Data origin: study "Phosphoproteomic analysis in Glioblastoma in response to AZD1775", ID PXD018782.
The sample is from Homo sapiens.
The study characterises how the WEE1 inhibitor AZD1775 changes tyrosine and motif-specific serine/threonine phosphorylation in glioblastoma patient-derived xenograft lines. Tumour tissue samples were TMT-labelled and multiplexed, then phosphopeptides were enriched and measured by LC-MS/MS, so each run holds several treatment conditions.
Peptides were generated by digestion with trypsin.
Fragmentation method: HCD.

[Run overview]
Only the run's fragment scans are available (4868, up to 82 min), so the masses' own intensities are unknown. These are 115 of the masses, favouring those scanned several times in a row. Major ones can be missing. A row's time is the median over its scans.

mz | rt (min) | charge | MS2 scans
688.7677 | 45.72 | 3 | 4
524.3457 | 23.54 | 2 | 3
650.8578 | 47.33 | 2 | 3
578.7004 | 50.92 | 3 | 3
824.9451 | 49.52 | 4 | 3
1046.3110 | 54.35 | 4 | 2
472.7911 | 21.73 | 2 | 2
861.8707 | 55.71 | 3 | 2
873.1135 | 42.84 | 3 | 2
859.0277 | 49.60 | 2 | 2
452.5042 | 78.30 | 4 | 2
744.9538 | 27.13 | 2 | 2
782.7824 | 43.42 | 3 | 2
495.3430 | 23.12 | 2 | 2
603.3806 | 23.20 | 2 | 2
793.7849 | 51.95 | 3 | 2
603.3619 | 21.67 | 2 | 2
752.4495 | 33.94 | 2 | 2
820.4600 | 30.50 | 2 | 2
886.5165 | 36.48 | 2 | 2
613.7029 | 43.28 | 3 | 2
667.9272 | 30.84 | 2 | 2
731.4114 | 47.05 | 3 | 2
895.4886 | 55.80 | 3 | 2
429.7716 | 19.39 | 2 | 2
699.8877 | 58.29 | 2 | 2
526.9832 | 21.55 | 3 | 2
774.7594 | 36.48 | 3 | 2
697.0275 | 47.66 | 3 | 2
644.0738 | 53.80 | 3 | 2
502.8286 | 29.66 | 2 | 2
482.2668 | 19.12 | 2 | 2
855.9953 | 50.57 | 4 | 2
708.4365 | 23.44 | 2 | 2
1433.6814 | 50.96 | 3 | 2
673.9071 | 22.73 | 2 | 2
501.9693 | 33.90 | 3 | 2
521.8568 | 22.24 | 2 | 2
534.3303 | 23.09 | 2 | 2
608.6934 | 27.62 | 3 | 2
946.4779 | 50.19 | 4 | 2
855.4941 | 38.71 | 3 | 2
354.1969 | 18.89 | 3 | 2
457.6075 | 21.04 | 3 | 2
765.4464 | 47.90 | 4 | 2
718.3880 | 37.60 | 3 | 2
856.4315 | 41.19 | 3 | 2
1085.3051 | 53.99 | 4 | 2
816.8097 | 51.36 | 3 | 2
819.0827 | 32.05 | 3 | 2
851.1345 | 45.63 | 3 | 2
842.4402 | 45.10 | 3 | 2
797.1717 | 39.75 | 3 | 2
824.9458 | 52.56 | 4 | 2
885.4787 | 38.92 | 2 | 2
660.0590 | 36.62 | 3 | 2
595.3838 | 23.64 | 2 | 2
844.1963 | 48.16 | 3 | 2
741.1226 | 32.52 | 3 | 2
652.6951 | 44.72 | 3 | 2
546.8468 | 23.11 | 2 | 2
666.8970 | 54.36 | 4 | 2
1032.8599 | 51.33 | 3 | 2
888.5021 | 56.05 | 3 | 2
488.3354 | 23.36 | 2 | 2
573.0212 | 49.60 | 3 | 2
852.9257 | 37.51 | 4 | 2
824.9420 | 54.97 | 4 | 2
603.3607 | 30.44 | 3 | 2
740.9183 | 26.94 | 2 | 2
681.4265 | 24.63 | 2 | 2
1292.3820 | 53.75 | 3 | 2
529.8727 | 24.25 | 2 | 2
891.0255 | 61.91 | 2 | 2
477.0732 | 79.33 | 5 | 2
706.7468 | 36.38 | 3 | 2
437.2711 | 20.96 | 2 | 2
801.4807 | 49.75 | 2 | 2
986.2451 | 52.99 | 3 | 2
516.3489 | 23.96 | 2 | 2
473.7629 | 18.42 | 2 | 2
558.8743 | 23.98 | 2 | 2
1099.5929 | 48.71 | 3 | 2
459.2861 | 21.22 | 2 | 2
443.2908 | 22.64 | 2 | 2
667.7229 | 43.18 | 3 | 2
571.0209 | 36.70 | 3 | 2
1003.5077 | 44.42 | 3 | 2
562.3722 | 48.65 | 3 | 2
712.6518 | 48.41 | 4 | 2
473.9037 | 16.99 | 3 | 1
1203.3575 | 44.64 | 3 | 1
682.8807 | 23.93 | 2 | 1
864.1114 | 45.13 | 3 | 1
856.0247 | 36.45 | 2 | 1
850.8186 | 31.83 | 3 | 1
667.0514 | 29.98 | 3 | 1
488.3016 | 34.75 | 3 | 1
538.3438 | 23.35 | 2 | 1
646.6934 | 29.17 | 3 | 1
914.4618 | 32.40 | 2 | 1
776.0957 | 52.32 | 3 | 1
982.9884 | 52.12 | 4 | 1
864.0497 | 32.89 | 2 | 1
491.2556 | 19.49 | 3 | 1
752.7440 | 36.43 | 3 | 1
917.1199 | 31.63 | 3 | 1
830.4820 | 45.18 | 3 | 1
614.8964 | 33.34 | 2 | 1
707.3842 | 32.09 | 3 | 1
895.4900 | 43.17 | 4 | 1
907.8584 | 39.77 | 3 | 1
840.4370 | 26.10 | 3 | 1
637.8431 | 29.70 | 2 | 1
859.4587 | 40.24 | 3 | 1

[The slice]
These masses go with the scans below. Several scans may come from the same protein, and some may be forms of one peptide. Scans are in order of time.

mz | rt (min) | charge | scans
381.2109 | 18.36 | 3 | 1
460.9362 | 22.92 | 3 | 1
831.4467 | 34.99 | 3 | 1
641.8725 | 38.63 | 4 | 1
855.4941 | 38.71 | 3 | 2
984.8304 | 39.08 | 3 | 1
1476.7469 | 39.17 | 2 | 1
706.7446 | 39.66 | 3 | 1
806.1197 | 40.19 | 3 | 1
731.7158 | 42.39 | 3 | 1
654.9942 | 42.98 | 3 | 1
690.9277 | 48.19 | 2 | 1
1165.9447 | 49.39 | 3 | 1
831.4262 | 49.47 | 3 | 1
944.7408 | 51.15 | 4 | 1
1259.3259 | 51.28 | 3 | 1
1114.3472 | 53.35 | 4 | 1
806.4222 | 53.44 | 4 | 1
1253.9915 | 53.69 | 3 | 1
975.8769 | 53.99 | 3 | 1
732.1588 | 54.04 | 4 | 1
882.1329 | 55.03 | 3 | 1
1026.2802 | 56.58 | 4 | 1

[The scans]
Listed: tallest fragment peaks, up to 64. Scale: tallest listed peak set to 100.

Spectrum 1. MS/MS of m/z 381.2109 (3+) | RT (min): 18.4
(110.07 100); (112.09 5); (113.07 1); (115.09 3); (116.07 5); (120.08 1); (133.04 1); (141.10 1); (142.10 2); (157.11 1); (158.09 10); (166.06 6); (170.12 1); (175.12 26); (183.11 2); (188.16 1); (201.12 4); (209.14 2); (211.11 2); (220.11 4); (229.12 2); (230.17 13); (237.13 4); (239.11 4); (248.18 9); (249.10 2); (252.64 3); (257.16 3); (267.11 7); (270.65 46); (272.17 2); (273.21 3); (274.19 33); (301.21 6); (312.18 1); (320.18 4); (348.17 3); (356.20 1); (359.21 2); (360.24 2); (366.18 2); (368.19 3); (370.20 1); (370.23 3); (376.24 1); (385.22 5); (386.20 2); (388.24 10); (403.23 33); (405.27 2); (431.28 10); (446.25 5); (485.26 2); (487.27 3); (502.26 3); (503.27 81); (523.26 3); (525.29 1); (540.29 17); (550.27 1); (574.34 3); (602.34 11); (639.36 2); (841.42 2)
Top hit: (tmt)-ASDVHEVR [99%]
Protein: Pyruvate kinase PKM (PKM, P14618)
Annotation: immonium H (110.07), b(3) (503.27), y(4)++ (270.65), y(3) (403.23), y(2) (274.19), y(1) (175.12), y(4) (540.29), intact tag (230.17), b(4) (602.34), b(2) (388.24), y(1)-NH3 (158.09), internal HE (267.11), b(1) (301.21), y(3)-H2O (385.22), immonium R-NH3 (112.09), y(5)++ (320.18), internal VH (237.13), internal EV-CO (201.12), internal HE-CO (239.11), a(4) (574.34), y(2)-NH3 (257.16), a(1) (273.21), b(2)-H2O (370.23), y(4)-NH3 (523.26), internal VHE-H2O (348.17), internal VHE (366.18), internal VH-CO (209.14), a(2) (360.24), y(5) (639.36), internal HE-H2O (249.10), b(3)-H2O (485.26), y(7) (841.42), y(3)-NH3 (386.20), internal EV (229.12), internal EV-H2O (211.11), b(5)++ (370.20), y(1)-H2O (157.11)

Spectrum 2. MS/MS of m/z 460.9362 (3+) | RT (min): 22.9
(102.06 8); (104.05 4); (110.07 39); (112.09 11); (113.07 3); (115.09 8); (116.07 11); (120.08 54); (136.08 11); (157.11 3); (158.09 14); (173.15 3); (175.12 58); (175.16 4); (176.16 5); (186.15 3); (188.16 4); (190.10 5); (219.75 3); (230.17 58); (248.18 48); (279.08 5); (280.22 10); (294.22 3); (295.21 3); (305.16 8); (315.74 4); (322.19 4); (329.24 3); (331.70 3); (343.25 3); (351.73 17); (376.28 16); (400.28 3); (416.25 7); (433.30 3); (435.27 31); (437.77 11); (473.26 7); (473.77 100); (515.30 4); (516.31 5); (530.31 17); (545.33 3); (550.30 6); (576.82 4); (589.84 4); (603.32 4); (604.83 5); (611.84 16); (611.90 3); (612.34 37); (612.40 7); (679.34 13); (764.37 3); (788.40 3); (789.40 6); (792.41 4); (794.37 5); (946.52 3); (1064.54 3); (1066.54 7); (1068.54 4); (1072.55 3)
Top hit: (tmt)-K(tmt)DEDLFR [99%]
Protein: Barrier-to-autointegration factor (BANF1, O75531)
Annotation: b(4)++ (473.77), y(1) (175.12), intact tag (230.17), immonium F (120.08), y(3) (435.27), b(5)++ (530.31), b(2)++ (351.73), y(1)-NH3 (158.09), y(5) (679.34), immonium R-NH3 (112.09), immonium E (102.06), y(2)-NH3 (305.16), b(3)++ (416.25), y(4) (550.30), y(6) (794.37), y(2) (322.19), b(4) (946.52), b(1)++ (294.22), y(1)-H2O (157.11)

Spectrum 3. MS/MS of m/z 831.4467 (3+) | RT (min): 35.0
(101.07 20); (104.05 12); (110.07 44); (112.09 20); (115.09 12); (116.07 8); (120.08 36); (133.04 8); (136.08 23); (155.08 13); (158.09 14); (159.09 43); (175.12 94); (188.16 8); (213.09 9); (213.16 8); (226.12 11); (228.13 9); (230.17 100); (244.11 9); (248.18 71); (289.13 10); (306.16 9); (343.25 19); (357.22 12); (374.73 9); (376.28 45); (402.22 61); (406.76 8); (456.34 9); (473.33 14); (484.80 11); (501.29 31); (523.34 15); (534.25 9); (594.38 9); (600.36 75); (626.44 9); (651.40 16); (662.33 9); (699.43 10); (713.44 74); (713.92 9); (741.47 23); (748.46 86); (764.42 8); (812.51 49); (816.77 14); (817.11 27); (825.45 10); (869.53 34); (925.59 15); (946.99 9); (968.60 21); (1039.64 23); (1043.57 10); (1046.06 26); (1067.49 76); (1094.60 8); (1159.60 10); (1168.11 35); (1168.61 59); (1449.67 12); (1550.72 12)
Top hit: (tmt)-GDVVIVLTGWRPGSGFTNTMR [99%]
Protein: Pyruvate kinase PKM (PKM, P14618)
Annotation: intact tag (230.17), y(1) (175.12), y(10) (1067.49), b(4) (600.36), b(5) (713.44), b(2) (402.22), b(6) (812.51), immonium W (159.09), immonium F (120.08), b(3) (501.29), y(19)++ (1046.06), immonium R-NH3 (112.09), b(7) (925.59), y(1)-NH3 (158.09), internal PG (155.08), immonium M (104.05), y(14)-NH3 (1550.72), y(13)-NH3 (1449.67), precursor-H2O+++ (825.45), y(2)-NH3 (289.13), b(18)++ (1043.57), b(20)++ (1159.60), y(17)++ (946.99), y(10)++ (534.25), internal GW (244.11), y(2) (306.16), internal VI (213.16)
Likely co-fragmented peptide: (tmt)-IIGLDQVAGM(ox)SETALPGAFK(tmt), 3+, precursor 831.47. Ions: y(1) (376.28), b(2) (456.34), y(2) (523.34), y(3) (594.38), b(4) (626.44), y(4) (651.40), b(5) (741.47), y(5) (748.46), b(6) (869.53), b(7) (968.60), b(8) (1039.64)

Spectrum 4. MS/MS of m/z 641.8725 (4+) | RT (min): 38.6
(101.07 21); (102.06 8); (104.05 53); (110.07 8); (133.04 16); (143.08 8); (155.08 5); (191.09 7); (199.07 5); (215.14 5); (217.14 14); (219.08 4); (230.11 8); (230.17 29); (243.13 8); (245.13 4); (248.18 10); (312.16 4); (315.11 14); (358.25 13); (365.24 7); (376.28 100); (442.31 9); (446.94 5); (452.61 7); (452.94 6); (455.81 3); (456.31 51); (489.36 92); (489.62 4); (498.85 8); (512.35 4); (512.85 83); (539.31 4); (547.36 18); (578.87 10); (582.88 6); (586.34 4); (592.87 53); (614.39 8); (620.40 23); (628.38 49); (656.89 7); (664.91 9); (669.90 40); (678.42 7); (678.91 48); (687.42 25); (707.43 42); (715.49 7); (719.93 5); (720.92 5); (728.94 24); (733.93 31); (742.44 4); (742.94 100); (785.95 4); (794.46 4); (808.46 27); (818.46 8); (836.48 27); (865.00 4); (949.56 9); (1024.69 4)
Top hit: (tmt)-AGK(tmt)PVIC(cam)ATQMLESMIK(tmt) [99%]
Protein: Pyruvate kinase PKM (PKM, P14618)
Annotation: y(1) (376.28), b(10)++ (742.94), y(2) (489.36), b(6)++ (512.85), immonium M (104.05), b(7)++ (592.87), b(5)++ (456.31), b(8)++ (628.38), b(9)++ (678.91), y(4) (707.43), b(9)-H2O++ (669.90), b(10)-H2O++ (733.93), intact tag (230.17), b(11)++ (808.46), y(5) (836.48), y(3) (620.40), immonium Q (101.07), immonium C(cam) (133.04), internal ML-CO (217.14), b(3)++ (358.25), y(6) (949.56), y(5)-H2O (818.46), internal LE (243.13), internal TQ (230.11), immonium E (102.06), internal SM-CO (191.09), b(3) (715.49), internal LE-CO (215.14), b(12)++ (865.00), internal ML (245.13), internal SM (219.08), b(6) (1024.69)

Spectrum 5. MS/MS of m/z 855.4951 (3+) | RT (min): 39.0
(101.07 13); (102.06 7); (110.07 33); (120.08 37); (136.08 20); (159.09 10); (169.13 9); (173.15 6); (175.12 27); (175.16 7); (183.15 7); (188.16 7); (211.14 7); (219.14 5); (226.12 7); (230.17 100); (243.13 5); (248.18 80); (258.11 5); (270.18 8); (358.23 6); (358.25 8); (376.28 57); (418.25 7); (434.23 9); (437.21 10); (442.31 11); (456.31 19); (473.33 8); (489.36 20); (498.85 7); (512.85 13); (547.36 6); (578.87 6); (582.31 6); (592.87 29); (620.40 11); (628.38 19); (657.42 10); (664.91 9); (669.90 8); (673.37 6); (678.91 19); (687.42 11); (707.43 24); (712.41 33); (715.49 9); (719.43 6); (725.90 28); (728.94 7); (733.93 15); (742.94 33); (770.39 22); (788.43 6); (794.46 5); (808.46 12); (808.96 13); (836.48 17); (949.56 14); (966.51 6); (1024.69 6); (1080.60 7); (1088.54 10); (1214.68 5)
The same neutral mass as scan 4, in a different charge state and at about the same time. The peaks in common include that scan's b(10)++, b(11)++, y(1), y(2), y(3), y(4), y(5) and y(6).
Top hit: (tmt)-AGK(tmt)PVIC(cam)ATQMLESMIK(tmt) [99%]
Protein: Pyruvate kinase PKM (PKM, P14618)
Annotation: intact tag (230.17), y(1) (376.28), b(10)++ (742.94), b(7)++ (592.87), y(4) (707.43), y(2) (489.36), b(8)++ (628.38), b(9)++ (678.91), b(5)++ (456.31), y(5) (836.48), b(10)-H2O++ (733.93), y(6) (949.56), b(11)++ isotope (808.96), immonium Q (101.07), b(6)++ (512.85), b(11)++ (808.46), y(3) (620.40), b(3) (715.49), b(3)++ (358.25), b(9)-H2O++ (669.90), immonium E (102.06), y(7) (1080.60), b(6) (1024.69), b(2) (358.23)

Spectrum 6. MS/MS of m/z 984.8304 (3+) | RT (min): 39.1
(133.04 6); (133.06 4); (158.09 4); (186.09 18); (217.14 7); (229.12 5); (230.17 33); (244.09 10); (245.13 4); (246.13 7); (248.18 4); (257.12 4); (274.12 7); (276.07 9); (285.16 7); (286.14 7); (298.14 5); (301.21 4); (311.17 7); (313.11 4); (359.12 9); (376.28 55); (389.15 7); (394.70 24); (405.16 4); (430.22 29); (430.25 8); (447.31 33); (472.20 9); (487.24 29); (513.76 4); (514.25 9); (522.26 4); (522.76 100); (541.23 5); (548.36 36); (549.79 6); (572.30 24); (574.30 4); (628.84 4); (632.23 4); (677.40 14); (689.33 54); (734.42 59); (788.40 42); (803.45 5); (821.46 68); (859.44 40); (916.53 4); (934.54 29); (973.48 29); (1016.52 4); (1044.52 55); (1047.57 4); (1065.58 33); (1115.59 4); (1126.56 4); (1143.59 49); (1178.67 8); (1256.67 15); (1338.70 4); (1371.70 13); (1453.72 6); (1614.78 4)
Top hit: (tmt)-AEGSDVANAVLDGADC(cam)IMLSGETAK(tmt) [99%]
Protein: Pyruvate kinase PKM (PKM, P14618)
Annotation: y(6) (821.46), y(5) (734.42), y(1) (376.28), b(9) (1044.52), b(5) (689.33), b(10) (1143.59), b(6) (788.40), b(7) (859.44), y(3) (548.36), intact tag (230.17), y(2) (447.31), y(8) (1065.58), y(7) (934.54), b(8) (973.48), internal AN (186.09), b(11) (1256.67), y(4) (677.40), b(12) (1371.70), internal DGA (244.09), internal DC(cam) (276.07), internal DGAD (359.12), y(9) (1178.67), b(2) (430.25), internal DVA (286.14), internal DC(cam)I (389.15), internal C(cam)I-CO (246.13), internal IM-CO (217.14), internal VAN (285.16), internal C(cam)I (274.12), immonium C(cam) (133.04), y(11) (1453.72), y(6)-H2O (803.45), internal LD (229.12), a(9) (1016.52), y(10) (1338.70), internal IM (245.13), b(10)-NH3 (1126.56), a(10) (1115.59), internal ANA (257.12), b(1) (301.21), b(15) (1614.78), internal AN-CO (158.09), internal C(cam)IM (405.16), y(7)-H2O (916.53), b(4) (574.30), y(8)-H2O (1047.57)

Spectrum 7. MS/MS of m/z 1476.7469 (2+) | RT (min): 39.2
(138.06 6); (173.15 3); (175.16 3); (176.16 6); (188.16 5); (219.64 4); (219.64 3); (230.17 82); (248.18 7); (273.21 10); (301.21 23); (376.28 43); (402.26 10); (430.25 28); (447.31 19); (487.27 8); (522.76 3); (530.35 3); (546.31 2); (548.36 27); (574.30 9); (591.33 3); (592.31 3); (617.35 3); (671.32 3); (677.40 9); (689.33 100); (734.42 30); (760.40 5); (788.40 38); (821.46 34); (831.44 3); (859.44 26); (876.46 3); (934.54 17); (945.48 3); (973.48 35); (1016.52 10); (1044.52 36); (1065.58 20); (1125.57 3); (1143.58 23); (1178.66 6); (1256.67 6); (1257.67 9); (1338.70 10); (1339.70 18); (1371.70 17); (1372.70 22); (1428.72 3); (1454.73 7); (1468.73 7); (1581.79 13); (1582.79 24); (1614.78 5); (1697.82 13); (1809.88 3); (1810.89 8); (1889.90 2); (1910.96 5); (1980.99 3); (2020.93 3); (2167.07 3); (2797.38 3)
The same neutral mass as scan 6, in a different charge state and at about the same time. The peaks in common include scan 6's y(3), y(4), y(5), y(6), y(7), y(8), y(9) and y(10).
Top hit: (tmt)-AEGSDVANAVLDGADC(cam)IMLSGETAK(tmt) [99%]
Protein: Pyruvate kinase PKM (PKM, P14618)
Annotation: b(5) (689.33), intact tag (230.17), y(1) (376.28), b(6) (788.40), b(9) (1044.52), b(8) (973.48), y(6) (821.46), y(5) (734.42), b(2) (430.25), y(3) (548.36), b(7) (859.44), y(13) isotope (1582.79), b(10) (1143.58), b(1) (301.21), b(12) isotope (1372.70), y(8) (1065.58), y(2) (447.31), y(7) (934.54), b(12) (1371.70), y(13) (1581.79), a(2) (402.26), y(10) (1338.70), a(9) (1016.52), a(1) (273.21), y(4) (677.40), b(4) (574.30), b(11) isotope (1257.67), b(3) (487.27), b(11) (1256.67), y(9) (1178.66), a(6) (760.40), b(15) (1614.78), y(3)-H2O (530.35), a(8) (945.48), y(15) (1809.88), a(7) (831.44), b(13) (1428.72), b(10)-H2O (1125.57), b(5)-H2O (671.32), a(4) (546.31)

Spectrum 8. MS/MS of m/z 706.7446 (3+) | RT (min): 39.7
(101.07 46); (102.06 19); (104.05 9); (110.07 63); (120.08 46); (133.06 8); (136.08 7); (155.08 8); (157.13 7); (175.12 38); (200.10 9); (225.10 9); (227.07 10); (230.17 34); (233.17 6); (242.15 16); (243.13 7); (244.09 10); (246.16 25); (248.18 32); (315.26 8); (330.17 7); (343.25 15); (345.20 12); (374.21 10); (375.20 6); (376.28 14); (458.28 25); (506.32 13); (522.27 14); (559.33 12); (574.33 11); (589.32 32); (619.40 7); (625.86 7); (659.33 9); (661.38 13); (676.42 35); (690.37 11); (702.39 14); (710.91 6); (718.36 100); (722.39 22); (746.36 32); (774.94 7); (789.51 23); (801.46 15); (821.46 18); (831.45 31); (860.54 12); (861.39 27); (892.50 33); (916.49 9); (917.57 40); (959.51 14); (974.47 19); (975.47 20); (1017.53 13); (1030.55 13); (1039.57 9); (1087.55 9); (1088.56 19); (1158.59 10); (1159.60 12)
Top hit: (tmt)-LYIGLAGLATDVQTVAQR [99%]
Protein: Proteasome subunit beta type-3 (PSMB3, P49720)
Annotation: immonium Q (101.07), b(7) (917.57), y(1) (175.12), b(4) (676.42), intact tag (230.17), b(5) (789.51), y(10) (1088.56), internal GLA (242.15), b(1) (343.25), y(7) (801.46), y(6) (702.39), y(9) (1017.53), b(2) (506.32), b(6) (860.54), y(5) (574.33), y(3) (374.21), y(8) (916.49), a(1) (315.26), b(3) (619.40), immonium Y (136.08)
Likely co-fragmented peptide: (tmt)-DLMELQALIDSHFEAR, 3+, precursor 706.37. Ions: y(2) (246.16), y(3) (375.20), b(2) (458.28), y(4) (522.27), b(3) (589.32), y(5) (659.33), b(4) (718.36), y(6) (746.36), b(5) (831.45), y(7) (861.39), b(6) (959.51), y(8) (974.47), b(7) (1030.55), y(9) (1087.55), y(10) (1158.59)

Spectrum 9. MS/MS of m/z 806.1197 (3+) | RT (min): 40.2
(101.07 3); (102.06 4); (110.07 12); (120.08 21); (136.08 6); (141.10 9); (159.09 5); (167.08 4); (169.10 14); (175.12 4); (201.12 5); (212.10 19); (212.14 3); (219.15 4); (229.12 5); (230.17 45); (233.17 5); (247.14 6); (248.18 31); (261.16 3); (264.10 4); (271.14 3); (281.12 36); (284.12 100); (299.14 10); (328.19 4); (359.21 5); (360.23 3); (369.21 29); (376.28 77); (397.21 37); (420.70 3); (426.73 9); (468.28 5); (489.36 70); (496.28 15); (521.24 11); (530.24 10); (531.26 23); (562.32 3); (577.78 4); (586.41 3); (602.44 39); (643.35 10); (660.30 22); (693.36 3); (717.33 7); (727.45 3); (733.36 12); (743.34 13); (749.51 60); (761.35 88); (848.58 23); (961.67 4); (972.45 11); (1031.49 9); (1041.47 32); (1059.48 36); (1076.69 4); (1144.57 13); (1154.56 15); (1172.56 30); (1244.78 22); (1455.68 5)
Top hit: (tmt)-EGDETPNSIPADIVFIIK(tmt) [99%]
Protein: DnaJ homolog subfamily B member 4 (DNAJB4, Q9UDY4)
Annotation: internal PAD (284.12), b(5) (761.35), y(1) (376.28), y(2) (489.36), y(4) (749.51), intact tag (230.17), y(3) (602.44), internal IPAD (397.21), internal PNS-H2O (281.12), b(8) (1059.48), b(8)-H2O (1041.47), b(9) (1172.56), internal SIPA (369.21), y(5) (848.58), b(3) (531.26), b(4) (660.30), y(9) (1244.78), immonium F (120.08), internal PN (212.10), internal PADIV (496.28), b(9)-H2O (1154.56), internal PA (169.10), b(5)-H2O (743.34), a(9) (1144.57), a(5) (733.36), b(7) (972.45), internal PNS (299.14), internal PADIVF (643.35), a(8) (1031.49), internal PA-CO (141.10), internal VF (247.14), b(1) (359.21), internal DI (229.12), internal FI-CO (233.17), b(12) (1455.68), internal SI (201.12), internal DIV (328.19), y(6) (961.67), immonium E (102.06), internal VF-CO (219.15), y(7) (1076.69), internal IVF (360.23), internal FI (261.16)

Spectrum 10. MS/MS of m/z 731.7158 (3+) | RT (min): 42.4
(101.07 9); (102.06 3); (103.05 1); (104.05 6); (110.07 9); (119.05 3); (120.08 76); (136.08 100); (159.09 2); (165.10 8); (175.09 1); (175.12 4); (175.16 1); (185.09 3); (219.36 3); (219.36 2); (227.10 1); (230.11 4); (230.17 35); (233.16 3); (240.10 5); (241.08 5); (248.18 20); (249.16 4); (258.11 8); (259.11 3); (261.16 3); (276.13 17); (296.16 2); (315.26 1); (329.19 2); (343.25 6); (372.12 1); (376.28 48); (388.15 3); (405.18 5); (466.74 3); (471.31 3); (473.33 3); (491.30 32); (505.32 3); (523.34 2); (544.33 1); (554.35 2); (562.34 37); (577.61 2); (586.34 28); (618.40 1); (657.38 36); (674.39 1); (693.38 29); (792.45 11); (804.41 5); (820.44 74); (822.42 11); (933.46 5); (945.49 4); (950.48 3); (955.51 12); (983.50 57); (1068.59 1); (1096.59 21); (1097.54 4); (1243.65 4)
Top hit: (tmt)-LQDAYYIFQEMADK(tmt) [99%]
Protein: Coatomer subunit epsilon (COPE, O14579)
Annotation: immonium Y (136.08), immonium F (120.08), b(5) (820.44), b(6) (983.50), y(1) (376.28), y(3) (562.34), b(4) (657.38), intact tag (230.17), y(2) (491.30), y(4) (693.38), b(3) (586.34), b(7) (1096.59), internal FQ (276.13), a(6) (955.51), y(5) (822.42), a(5) (792.45), immonium Q (101.07), internal QE (258.11), b(1) (343.25), immonium M (104.05), y(6)-NH3 (933.46), internal FQE (405.18), internal QE-H2O (240.10), internal QE-CO (230.11), b(8) (1243.65), internal IF-CO (233.16), y(6) (950.48), y(6)-H2O++ (466.74), internal IF (261.16), b(2) (471.31), immonium E (102.06), y(3)-H2O (544.33), a(7) (1068.59), a(1) (315.26)

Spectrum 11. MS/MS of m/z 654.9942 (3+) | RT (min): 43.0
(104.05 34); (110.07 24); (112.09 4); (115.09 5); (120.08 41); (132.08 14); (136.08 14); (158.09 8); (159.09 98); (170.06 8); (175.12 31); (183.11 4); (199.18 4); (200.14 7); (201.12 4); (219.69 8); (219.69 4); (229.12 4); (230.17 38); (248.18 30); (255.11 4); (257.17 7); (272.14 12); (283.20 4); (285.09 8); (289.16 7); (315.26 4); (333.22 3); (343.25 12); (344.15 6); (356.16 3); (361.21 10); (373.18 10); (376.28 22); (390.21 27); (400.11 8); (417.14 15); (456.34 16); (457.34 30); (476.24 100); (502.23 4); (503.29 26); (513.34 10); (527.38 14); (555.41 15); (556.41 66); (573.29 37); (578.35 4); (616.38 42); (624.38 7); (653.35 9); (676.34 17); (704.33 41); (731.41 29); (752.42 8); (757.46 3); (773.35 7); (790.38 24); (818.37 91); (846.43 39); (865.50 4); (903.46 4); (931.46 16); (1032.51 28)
Top hit: (tmt)-MDPMNIWDDIITNR [99%]
Protein: DNA-dependent protein kinase catalytic subunit (PRKDC, P78527)
Annotation: b(2) (476.24), immonium W (159.09), b(5) (818.37), y(5) (616.38), b(4) (704.33), y(7) (846.43), intact tag (230.17), b(3) (573.29), immonium M (104.05), y(1) (175.12), y(6) (731.41), y(8) (1032.51), y(3) (390.21), y(4) (503.29), a(5) (790.38), a(4) (676.34), b(6) (931.46), internal WDD (417.14), y(2)-NH3 (272.14), y(3)-NH3 (373.18), b(1) (361.21), y(1)-NH3 (158.09), y(2) (289.16), internal DDI (344.15), a(6) (903.46), immonium R-NH3 (112.09), internal DI-CO (201.12), internal DI (229.12), a(1) (333.22)
Likely co-fragmented peptide: (tmt)-FFEVILIDPFHK(tmt), 3+, precursor 655.05. Ions: y(1) (376.28), y(2) (513.34), b(3) (653.35), b(4) (752.42), y(4) (757.46), b(5) (865.50)

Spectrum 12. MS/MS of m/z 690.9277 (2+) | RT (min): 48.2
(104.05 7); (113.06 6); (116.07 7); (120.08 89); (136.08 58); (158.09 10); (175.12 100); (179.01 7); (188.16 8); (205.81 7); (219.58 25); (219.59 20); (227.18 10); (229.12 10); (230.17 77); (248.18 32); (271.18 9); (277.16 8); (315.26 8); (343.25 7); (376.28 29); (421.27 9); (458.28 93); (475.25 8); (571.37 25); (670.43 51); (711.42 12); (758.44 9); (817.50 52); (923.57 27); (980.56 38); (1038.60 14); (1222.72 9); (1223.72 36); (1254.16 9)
Top hit: (tmt)-LDIVFYLLR [99%]
Protein: 26S proteasome non-ATPase regulatory subunit 6 (PSMD6, Q15008)
Annotation: y(1) (175.12), b(2) (458.28), immonium F (120.08), intact tag (230.17), immonium Y (136.08), b(5) (817.50), b(4) (670.43), b(6) (980.56), y(7) (923.57), b(3) (571.37), y(8) (1038.60), y(5) (711.42), internal LL (227.18), internal DI (229.12), y(1)-NH3 (158.09), y(2)-NH3 (271.18), internal DIVF (475.25), a(1) (315.26), internal YL (277.16), b(1) (343.25)

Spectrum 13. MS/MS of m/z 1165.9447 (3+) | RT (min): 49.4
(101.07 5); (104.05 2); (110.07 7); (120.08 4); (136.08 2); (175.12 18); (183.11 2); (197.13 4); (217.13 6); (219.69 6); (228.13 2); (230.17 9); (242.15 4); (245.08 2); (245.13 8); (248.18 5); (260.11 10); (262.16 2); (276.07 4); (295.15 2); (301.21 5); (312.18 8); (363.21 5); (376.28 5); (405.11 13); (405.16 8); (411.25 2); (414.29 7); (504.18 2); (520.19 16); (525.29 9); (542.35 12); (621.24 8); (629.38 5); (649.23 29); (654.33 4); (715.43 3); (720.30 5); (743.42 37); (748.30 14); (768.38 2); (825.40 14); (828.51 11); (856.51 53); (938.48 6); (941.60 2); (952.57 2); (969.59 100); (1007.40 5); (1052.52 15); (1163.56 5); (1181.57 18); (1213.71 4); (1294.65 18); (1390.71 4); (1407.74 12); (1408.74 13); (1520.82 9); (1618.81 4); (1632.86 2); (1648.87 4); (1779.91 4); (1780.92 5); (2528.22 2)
Top hit: (tmt)-ALQSNIIPFC(cam)DEVMQLLLENLGNENVHR [99%]
Protein: Importin subunit beta-1 (KPNB1, Q14974)
Annotation: b(7) (969.59), b(6) (856.51), b(5) (743.42), internal PFC(cam)DE (649.23), y(10) (1181.57), y(1) (175.12), y(11) (1294.65), internal PFC(cam)D (520.19), y(9) (1052.52), internal PFC(cam)DEV (748.30), y(7) (825.40), internal C(cam)DE (405.11), y(12) isotope (1408.74), b(3) (542.35), y(12) (1407.74), a(6) (828.51), internal MQ (260.11), intact tag (230.17), y(4) (525.29), y(13) (1520.82), y(2) (312.18), internal PF (245.13), internal PFC(cam) (405.16), immonium H (110.07), b(2) (414.29), y(8) (938.48), internal PF-CO (217.13), b(4) (629.38), y(15) isotope (1780.92), immonium Q (101.07), b(1) (301.21), y(10)-H2O (1163.56), y(12)-NH3 (1390.71), internal LQ (242.15), internal C(cam)D (276.07), b(9) (1213.71), y(14) (1648.87), y(15) (1779.91), y(5) (654.33), immonium F (120.08), a(5) (715.43), b(7)-NH3 (952.57), internal C(cam)DEV (504.18), internal NI (228.13), internal DE (245.08), a(7) (941.60), immonium M (104.05), y(2)-NH3 (295.15), y(3) (411.25), y(6) (768.38)

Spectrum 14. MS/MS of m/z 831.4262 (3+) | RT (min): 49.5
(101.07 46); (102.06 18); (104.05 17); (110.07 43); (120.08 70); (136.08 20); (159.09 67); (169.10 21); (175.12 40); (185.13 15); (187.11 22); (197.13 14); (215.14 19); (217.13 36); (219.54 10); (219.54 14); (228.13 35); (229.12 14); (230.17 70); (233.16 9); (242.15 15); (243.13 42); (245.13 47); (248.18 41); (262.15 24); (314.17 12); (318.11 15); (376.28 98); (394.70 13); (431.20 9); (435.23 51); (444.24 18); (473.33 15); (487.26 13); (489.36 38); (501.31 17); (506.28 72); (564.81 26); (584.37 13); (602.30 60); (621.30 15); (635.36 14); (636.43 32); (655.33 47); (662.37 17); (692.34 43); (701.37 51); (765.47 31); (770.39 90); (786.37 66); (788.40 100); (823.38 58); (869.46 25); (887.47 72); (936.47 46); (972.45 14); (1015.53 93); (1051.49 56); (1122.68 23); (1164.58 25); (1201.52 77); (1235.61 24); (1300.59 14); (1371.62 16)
Top hit: (tmt)-QEDVSVQLEALDIMADMLSR [99%]
Protein: Cullin-associated NEDD8-dissociated protein 1 (CAND1, Q86VP6)
Annotation: b(5) (788.40), b(7) (1015.53), b(5)-H2O (770.39), y(4) (506.28), b(6) (887.47), intact tag (230.17), b(3) (602.30), y(7) (823.38), y(9) (1051.49), b(4) (701.37), immonium Q (101.07), y(8) (936.47), y(6) (692.34), internal LE (243.13), y(1) (175.12), internal VQ (228.13), y(10) (1164.58), b(6)-H2O (869.46), y(2) (262.15), y(11) (1235.61), internal VS (187.11), internal VS-H2O (169.10), internal LE-CO (215.14), immonium E (102.06), immonium M (104.05), internal MAD (318.11), internal QL (242.15), y(5) (621.30), internal AL (185.13), internal LD (229.12), internal LEA (314.17), internal DIMA (431.20)

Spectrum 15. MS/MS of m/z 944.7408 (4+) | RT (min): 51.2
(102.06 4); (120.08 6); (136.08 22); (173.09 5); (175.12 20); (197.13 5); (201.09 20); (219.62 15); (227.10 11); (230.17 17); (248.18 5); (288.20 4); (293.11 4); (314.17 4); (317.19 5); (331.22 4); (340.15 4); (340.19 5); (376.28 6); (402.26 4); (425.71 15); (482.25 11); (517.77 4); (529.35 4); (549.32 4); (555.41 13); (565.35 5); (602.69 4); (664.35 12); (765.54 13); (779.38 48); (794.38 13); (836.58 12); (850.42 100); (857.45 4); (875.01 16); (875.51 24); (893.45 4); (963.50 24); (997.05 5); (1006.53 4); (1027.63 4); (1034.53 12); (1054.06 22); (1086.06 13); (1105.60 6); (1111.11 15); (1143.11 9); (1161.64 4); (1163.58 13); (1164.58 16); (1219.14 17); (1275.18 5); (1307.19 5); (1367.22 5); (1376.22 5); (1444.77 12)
Top hit: (tmt)-TAFDDAIAELDTLNEDSYK(tmt)DSTLIM(ox)QLLR [90%]
Protein: 14-3-3 protein gamma (YWHAG, P61981)
Annotation: b(6) (850.42), b(5) (779.38), b(7) (963.50), immonium Y (136.08), y(16)-CH4SO++ (1054.06), y(1) (175.12), internal AE (201.09), intact tag (230.17), b(9) isotope (1164.58), b(9) (1163.58), y(16)++ (1086.06), b(8) (1034.53), b(4) (664.35), immonium F (120.08), y(20)++ (1307.19), y(20)-CH4SO++ (1275.18), internal AE-CO (173.09), immonium E (102.06), y(4) (529.35), b(3) (549.32), b(2) (402.26), y(2) (288.20), b(1) (331.22), internal IAE (314.17)

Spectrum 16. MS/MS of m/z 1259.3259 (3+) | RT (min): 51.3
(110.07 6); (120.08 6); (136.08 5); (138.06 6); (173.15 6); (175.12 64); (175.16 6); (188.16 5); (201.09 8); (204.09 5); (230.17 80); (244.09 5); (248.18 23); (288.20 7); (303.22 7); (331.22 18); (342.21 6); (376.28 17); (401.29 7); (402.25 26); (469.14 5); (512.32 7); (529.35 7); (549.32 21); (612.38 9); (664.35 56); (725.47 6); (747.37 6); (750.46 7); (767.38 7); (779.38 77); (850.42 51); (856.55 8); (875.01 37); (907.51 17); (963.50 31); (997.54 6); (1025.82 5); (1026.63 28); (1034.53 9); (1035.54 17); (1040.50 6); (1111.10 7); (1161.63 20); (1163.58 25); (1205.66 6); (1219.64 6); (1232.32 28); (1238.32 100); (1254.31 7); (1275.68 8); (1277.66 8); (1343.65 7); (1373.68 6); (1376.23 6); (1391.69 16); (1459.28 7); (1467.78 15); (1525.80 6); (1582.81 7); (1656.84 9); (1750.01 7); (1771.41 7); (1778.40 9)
The same neutral mass as scan 15, in a different charge state and at about the same time. Recurring here: that scan's b(5), b(6), b(7), b(8), b(9), y(1), y(2) and y(4).
Top hit: (tmt)-TAFDDAIAELDTLNEDSYK(tmt)DSTLIM(ox)QLLR [99%]
Protein: 14-3-3 protein gamma (YWHAG, P61981)
Annotation: intact tag (230.17), b(5) (779.38), y(1) (175.12), b(4) (664.35), b(6) (850.42), b(7) (963.50), y(9)-CH4SO (1026.63), b(2) (402.25), b(9) (1163.58), b(3) (549.32), b(1) (331.22), b(11) (1391.69), b(8) (1034.53), y(5)-CH4SO (612.38), internal AE (201.09), y(4) (529.35), a(1) (303.22), y(2) (288.20), y(3) (401.29), b(20)++ (1343.65), y(4)-NH3 (512.32), y(6)-CH4SO (725.47), y(10) (1205.66), b(11)-H2O (1373.68), immonium F (120.08), immonium Y (136.08), internal NE (244.09)

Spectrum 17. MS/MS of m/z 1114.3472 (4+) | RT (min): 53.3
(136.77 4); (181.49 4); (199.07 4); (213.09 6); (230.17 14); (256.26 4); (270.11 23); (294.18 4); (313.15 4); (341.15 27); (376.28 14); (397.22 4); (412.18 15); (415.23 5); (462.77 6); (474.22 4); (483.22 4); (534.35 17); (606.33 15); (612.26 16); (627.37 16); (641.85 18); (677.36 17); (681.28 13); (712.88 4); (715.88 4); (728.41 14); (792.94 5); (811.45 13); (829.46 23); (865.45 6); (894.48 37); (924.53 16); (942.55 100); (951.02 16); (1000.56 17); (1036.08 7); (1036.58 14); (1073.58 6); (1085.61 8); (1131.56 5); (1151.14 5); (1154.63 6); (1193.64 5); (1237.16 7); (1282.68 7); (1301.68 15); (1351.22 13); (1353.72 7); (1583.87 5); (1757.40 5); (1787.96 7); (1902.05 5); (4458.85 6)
Top hit: (tmt)-TGPAATTLPDGAAAESLVESSEVAVIGFFK(tmt)DVESDSAK(tmt) [99%]
Protein: Protein disulfide-isomerase (P4HB, P07237)
Annotation: b(8) (942.55), y(12)++ (894.48), internal PDGA (341.15), internal PDG (270.11), b(7) (829.46), y(3) (534.35), y(14)++ (1000.56), b(5) (627.37), y(13)++ (951.02), b(8)-H2O (924.53), y(20)++ (1301.68), internal PDGAA (412.18), intact tag (230.17), y(1) (376.28), y(15)++ isotope (1036.58), b(6) (728.41), b(7)-H2O (811.45), y(21)++ (1351.22), y(16)++ (1085.61), y(19)++ (1237.16), b(13) (1353.72), b(12) (1282.68), y(12) (1787.96), y(15)++ (1036.08), b(10) (1154.63), y(6) (865.45), internal PD (213.09), y(10) (1583.87), y(18)++ (1193.64), internal PDGAAA (483.22)

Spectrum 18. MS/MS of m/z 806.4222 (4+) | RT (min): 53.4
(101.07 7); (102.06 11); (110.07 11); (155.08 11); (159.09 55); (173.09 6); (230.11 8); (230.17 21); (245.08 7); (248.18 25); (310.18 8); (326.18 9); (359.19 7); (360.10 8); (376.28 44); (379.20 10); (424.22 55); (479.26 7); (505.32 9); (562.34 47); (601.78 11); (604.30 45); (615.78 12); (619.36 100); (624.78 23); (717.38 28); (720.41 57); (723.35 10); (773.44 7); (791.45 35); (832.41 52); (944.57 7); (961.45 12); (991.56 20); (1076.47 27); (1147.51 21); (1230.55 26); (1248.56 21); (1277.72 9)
Top hit: (tmt)-MQDLDEDATLTQLATAWVSLATGGEK(tmt) [99%]
Protein: Coatomer subunit epsilon (COPE, O14579)
Annotation: y(4) (619.36), y(5) (720.41), immonium W (159.09), b(5) (832.41), y(3) (562.34), b(3) (604.30), y(1) (376.28), y(6) (791.45), b(4) (717.38), b(7) (1076.47), b(9)-H2O (1230.55), b(9) (1248.56), intact tag (230.17), b(8) (1147.51), y(8) (991.56), b(6) (961.45), internal AT-H2O (155.08), immonium E (102.06), y(2) (505.32), internal TQ (230.11), internal DED (360.10), y(6)-H2O (773.44), internal DE (245.08), immonium Q (101.07), internal AT (173.09)

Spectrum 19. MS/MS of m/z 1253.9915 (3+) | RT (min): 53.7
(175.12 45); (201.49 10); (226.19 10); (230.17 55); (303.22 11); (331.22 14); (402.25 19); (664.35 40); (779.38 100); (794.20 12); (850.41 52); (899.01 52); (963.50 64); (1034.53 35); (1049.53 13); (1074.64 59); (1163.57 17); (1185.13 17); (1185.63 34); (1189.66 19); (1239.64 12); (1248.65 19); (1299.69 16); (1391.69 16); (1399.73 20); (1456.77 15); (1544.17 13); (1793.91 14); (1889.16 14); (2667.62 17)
Compared with scan 15, this peptide measures about 15.98 Da lighter. Recurring here: scan 15's b(2), b(4), b(5), b(6), b(7), b(8), b(9) and y(1).
Top hit: (tmt)-TAFDDAIAELDTLNEDSYK(tmt)DSTLIMQLLR [90%]
Protein: 14-3-3 protein gamma (YWHAG, P61981)
Annotation: b(5) (779.38), b(7) (963.50), y(9) (1074.64), intact tag (230.17), y(13)++ (899.01), b(6) (850.41), y(1) (175.12), b(4) (664.35), b(8) (1034.53), y(18)++ isotope (1185.63), b(2) (402.25), y(10) (1189.66), y(18)++ (1185.13), b(9) (1163.57), b(11) (1391.69), b(1) (331.22), a(1) (303.22)

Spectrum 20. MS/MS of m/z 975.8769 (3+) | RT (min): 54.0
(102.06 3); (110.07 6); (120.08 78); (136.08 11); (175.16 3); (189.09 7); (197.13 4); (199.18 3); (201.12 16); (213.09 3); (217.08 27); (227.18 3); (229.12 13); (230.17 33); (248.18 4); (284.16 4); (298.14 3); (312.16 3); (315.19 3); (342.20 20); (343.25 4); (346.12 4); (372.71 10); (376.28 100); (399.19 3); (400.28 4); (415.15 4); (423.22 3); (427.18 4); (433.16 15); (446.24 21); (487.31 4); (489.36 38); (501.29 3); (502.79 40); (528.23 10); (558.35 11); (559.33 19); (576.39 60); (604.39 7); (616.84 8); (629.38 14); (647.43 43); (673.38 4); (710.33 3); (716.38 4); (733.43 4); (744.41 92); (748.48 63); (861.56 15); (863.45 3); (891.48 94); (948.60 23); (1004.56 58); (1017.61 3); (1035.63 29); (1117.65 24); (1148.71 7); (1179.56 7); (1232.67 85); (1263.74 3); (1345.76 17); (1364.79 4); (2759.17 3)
Top hit: (tmt)-LGSAADFLLDISETDLSSLTASIK(tmt) [99%]
Protein: Filamin-B (FLNB, O75369)
Annotation: y(1) (376.28), b(7) (891.48), b(6) (744.41), b(10) (1232.67), immonium F (120.08), y(5) (748.48), y(3) (576.39), b(8) (1004.56), y(4) (647.43), y(2) (489.36), intact tag (230.17), y(8) (1035.63), internal SE (217.08), b(9) (1117.65), y(7) (948.60), internal LLD (342.20), b(11) (1345.76), internal IS (201.12), internal SETD (433.16), y(6) (861.56), b(5) (629.38), internal LD (229.12), b(4) (558.35), internal SE-CO (189.09), y(9) (1148.71), y(11) (1364.79), b(3) (487.31), internal ETD (346.12), b(2) (400.28), b(1) (343.25), y(8)-H2O (1017.61), y(10) (1263.74), internal LL (227.18), immonium E (102.06), internal LL-CO (199.18)
Likely co-fragmented peptide: (tmt)-GVDNTFADELVELSTALEHQEYITFLEDLK(tmt), 4+, precursor 975.26. Ions: b(3) (501.29), y(3) (604.39), b(5) (716.38), y(4) (733.43), b(6) (863.45)

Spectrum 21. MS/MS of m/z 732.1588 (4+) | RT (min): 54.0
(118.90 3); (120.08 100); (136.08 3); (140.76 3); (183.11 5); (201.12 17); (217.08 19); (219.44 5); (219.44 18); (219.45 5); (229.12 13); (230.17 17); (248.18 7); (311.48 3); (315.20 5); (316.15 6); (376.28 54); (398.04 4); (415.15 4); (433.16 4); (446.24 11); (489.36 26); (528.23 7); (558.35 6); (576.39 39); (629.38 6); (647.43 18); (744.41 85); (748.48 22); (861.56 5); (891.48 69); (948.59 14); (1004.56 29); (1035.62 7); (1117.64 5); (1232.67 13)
Same neutral mass as scan 20, at another charge and at about the same time. The peaks in common include scan 20's y(1), y(2), y(3), y(4), y(5), y(6), y(7) and y(8).
Top hit: (tmt)-LGSAADFLLDISETDLSSLTASIK(tmt) [99%]
Protein: Filamin-B (FLNB, O75369)
Annotation: immonium F (120.08), b(6) (744.41), b(7) (891.48), y(1) (376.28), y(3) (576.39), b(8) (1004.56), y(2) (489.36), y(5) (748.48), internal SE (217.08), y(4) (647.43), intact tag (230.17), internal IS (201.12), y(7) (948.59), b(10) (1232.67), internal LD (229.12), y(8) (1035.62), b(4) (558.35), b(5) (629.38), internal DIS (316.15), b(9) (1117.64), y(6) (861.56), internal IS-H2O (183.11), internal SETD (433.16)

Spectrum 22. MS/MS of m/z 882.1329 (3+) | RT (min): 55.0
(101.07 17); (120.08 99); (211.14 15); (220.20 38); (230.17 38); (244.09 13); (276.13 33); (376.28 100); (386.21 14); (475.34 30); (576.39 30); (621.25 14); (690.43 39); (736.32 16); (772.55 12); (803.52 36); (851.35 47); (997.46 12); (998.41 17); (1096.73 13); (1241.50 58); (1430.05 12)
Top hit: (tmt)-MEMDDFNEVFQILLNTVK(tmt) [99%]
Protein: Protein diaphanous homolog 1 (DIAPH1, O60610)
Annotation: y(1) (376.28), immonium F (120.08), b(8) (1241.50), b(5) (851.35), y(4) (690.43), intact tag (230.17), y(5) (803.52), internal FQ (276.13), y(2) (475.34), y(3) (576.39), immonium Q (101.07), b(6) (998.41), b(4) (736.32), internal NE (244.09)

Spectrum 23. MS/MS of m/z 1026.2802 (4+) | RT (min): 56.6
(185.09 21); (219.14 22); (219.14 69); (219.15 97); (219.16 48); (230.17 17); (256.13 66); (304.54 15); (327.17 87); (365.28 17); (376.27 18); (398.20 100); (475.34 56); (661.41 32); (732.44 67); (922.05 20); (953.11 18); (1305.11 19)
Top hit: (ac)-AAAAAVEAAAPMGALWGLVHDFVVGQQEGPADQVAADVK(tmt) [60%]; alternatively another sequence or form [40%]
Protein: MMS19 nucleotide excision repair protein homolog (MMS19, Q96T76), if the peptide is right
Annotation: b(5) (398.20), b(4) (327.17), y(5) (732.44), b(3) (256.13), y(2) (475.34), y(4) (661.41), b(2) (185.09), y(1) (376.27), intact tag (230.17)

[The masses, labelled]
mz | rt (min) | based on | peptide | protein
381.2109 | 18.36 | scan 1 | (tmt)-ASDVHEVR | PKM
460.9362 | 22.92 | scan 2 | (tmt)-K(tmt)DEDLFR | BANF1
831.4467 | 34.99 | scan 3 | (tmt)-GDVVIVLTGWRPGSGFTNTMR | PKM
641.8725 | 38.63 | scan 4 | (tmt)-AGK(tmt)PVIC(cam)ATQMLESMIK(tmt) | PKM
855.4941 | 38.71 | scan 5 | (tmt)-AGK(tmt)PVIC(cam)ATQMLESMIK(tmt) | PKM
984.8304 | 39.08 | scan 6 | (tmt)-AEGSDVANAVLDGADC(cam)IMLSGETAK(tmt) | PKM
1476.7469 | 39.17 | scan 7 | (tmt)-AEGSDVANAVLDGADC(cam)IMLSGETAK(tmt) | PKM
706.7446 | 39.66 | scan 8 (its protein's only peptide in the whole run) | (tmt)-LYIGLAGLATDVQTVAQR | PSMB3 (rests on one peptide)
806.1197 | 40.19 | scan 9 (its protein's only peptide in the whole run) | (tmt)-EGDETPNSIPADIVFIIK(tmt) | DNAJB4 (rests on one peptide)
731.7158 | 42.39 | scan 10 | (tmt)-LQDAYYIFQEMADK(tmt) | COPE
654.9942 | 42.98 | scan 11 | (tmt)-MDPMNIWDDIITNR | PRKDC
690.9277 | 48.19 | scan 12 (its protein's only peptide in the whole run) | (tmt)-LDIVFYLLR | PSMD6 (rests on one peptide)
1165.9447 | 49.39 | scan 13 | (tmt)-ALQSNIIPFC(cam)DEVMQLLLENLGNENVHR | KPNB1
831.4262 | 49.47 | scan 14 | (tmt)-QEDVSVQLEALDIMADMLSR | CAND1
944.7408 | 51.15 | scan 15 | (tmt)-TAFDDAIAELDTLNEDSYK(tmt)DSTLIM(ox)QLLR | YWHAG
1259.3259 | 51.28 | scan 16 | (tmt)-TAFDDAIAELDTLNEDSYK(tmt)DSTLIM(ox)QLLR | YWHAG
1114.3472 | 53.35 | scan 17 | (tmt)-TGPAATTLPDGAAAESLVESSEVAVIGFFK(tmt)DVESDSAK(tmt) | P4HB
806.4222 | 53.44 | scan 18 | (tmt)-MQDLDEDATLTQLATAWVSLATGGEK(tmt) | COPE
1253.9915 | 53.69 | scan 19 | (tmt)-TAFDDAIAELDTLNEDSYK(tmt)DSTLIMQLLR | YWHAG
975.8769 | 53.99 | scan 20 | (tmt)-LGSAADFLLDISETDLSSLTASIK(tmt) | FLNB
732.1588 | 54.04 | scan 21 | (tmt)-LGSAADFLLDISETDLSSLTASIK(tmt) | FLNB
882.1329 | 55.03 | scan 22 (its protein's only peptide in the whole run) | (tmt)-MEMDDFNEVFQILLNTVK(tmt) | DIAPH1 (rests on one peptide)
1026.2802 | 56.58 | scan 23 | (ac)-AAAAAVEAAAPMGALWGLVHDFVVGQQEGPADQVAADVK(tmt) (uncertain) | MMS19, if the peptide is right

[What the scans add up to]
- Scans 1, 3, 4, 5, 6 and 7: 4 peptides of Pyruvate kinase PKM (PKM, P14618). These scans cover residues 248-255, 320-336, 343-367 and 506-526 of its 531 residues.
- Scans 10 and 18: 2 peptides of Coatomer subunit epsilon (COPE, O14579). These scans cover residues 172-211 of its 308 residues.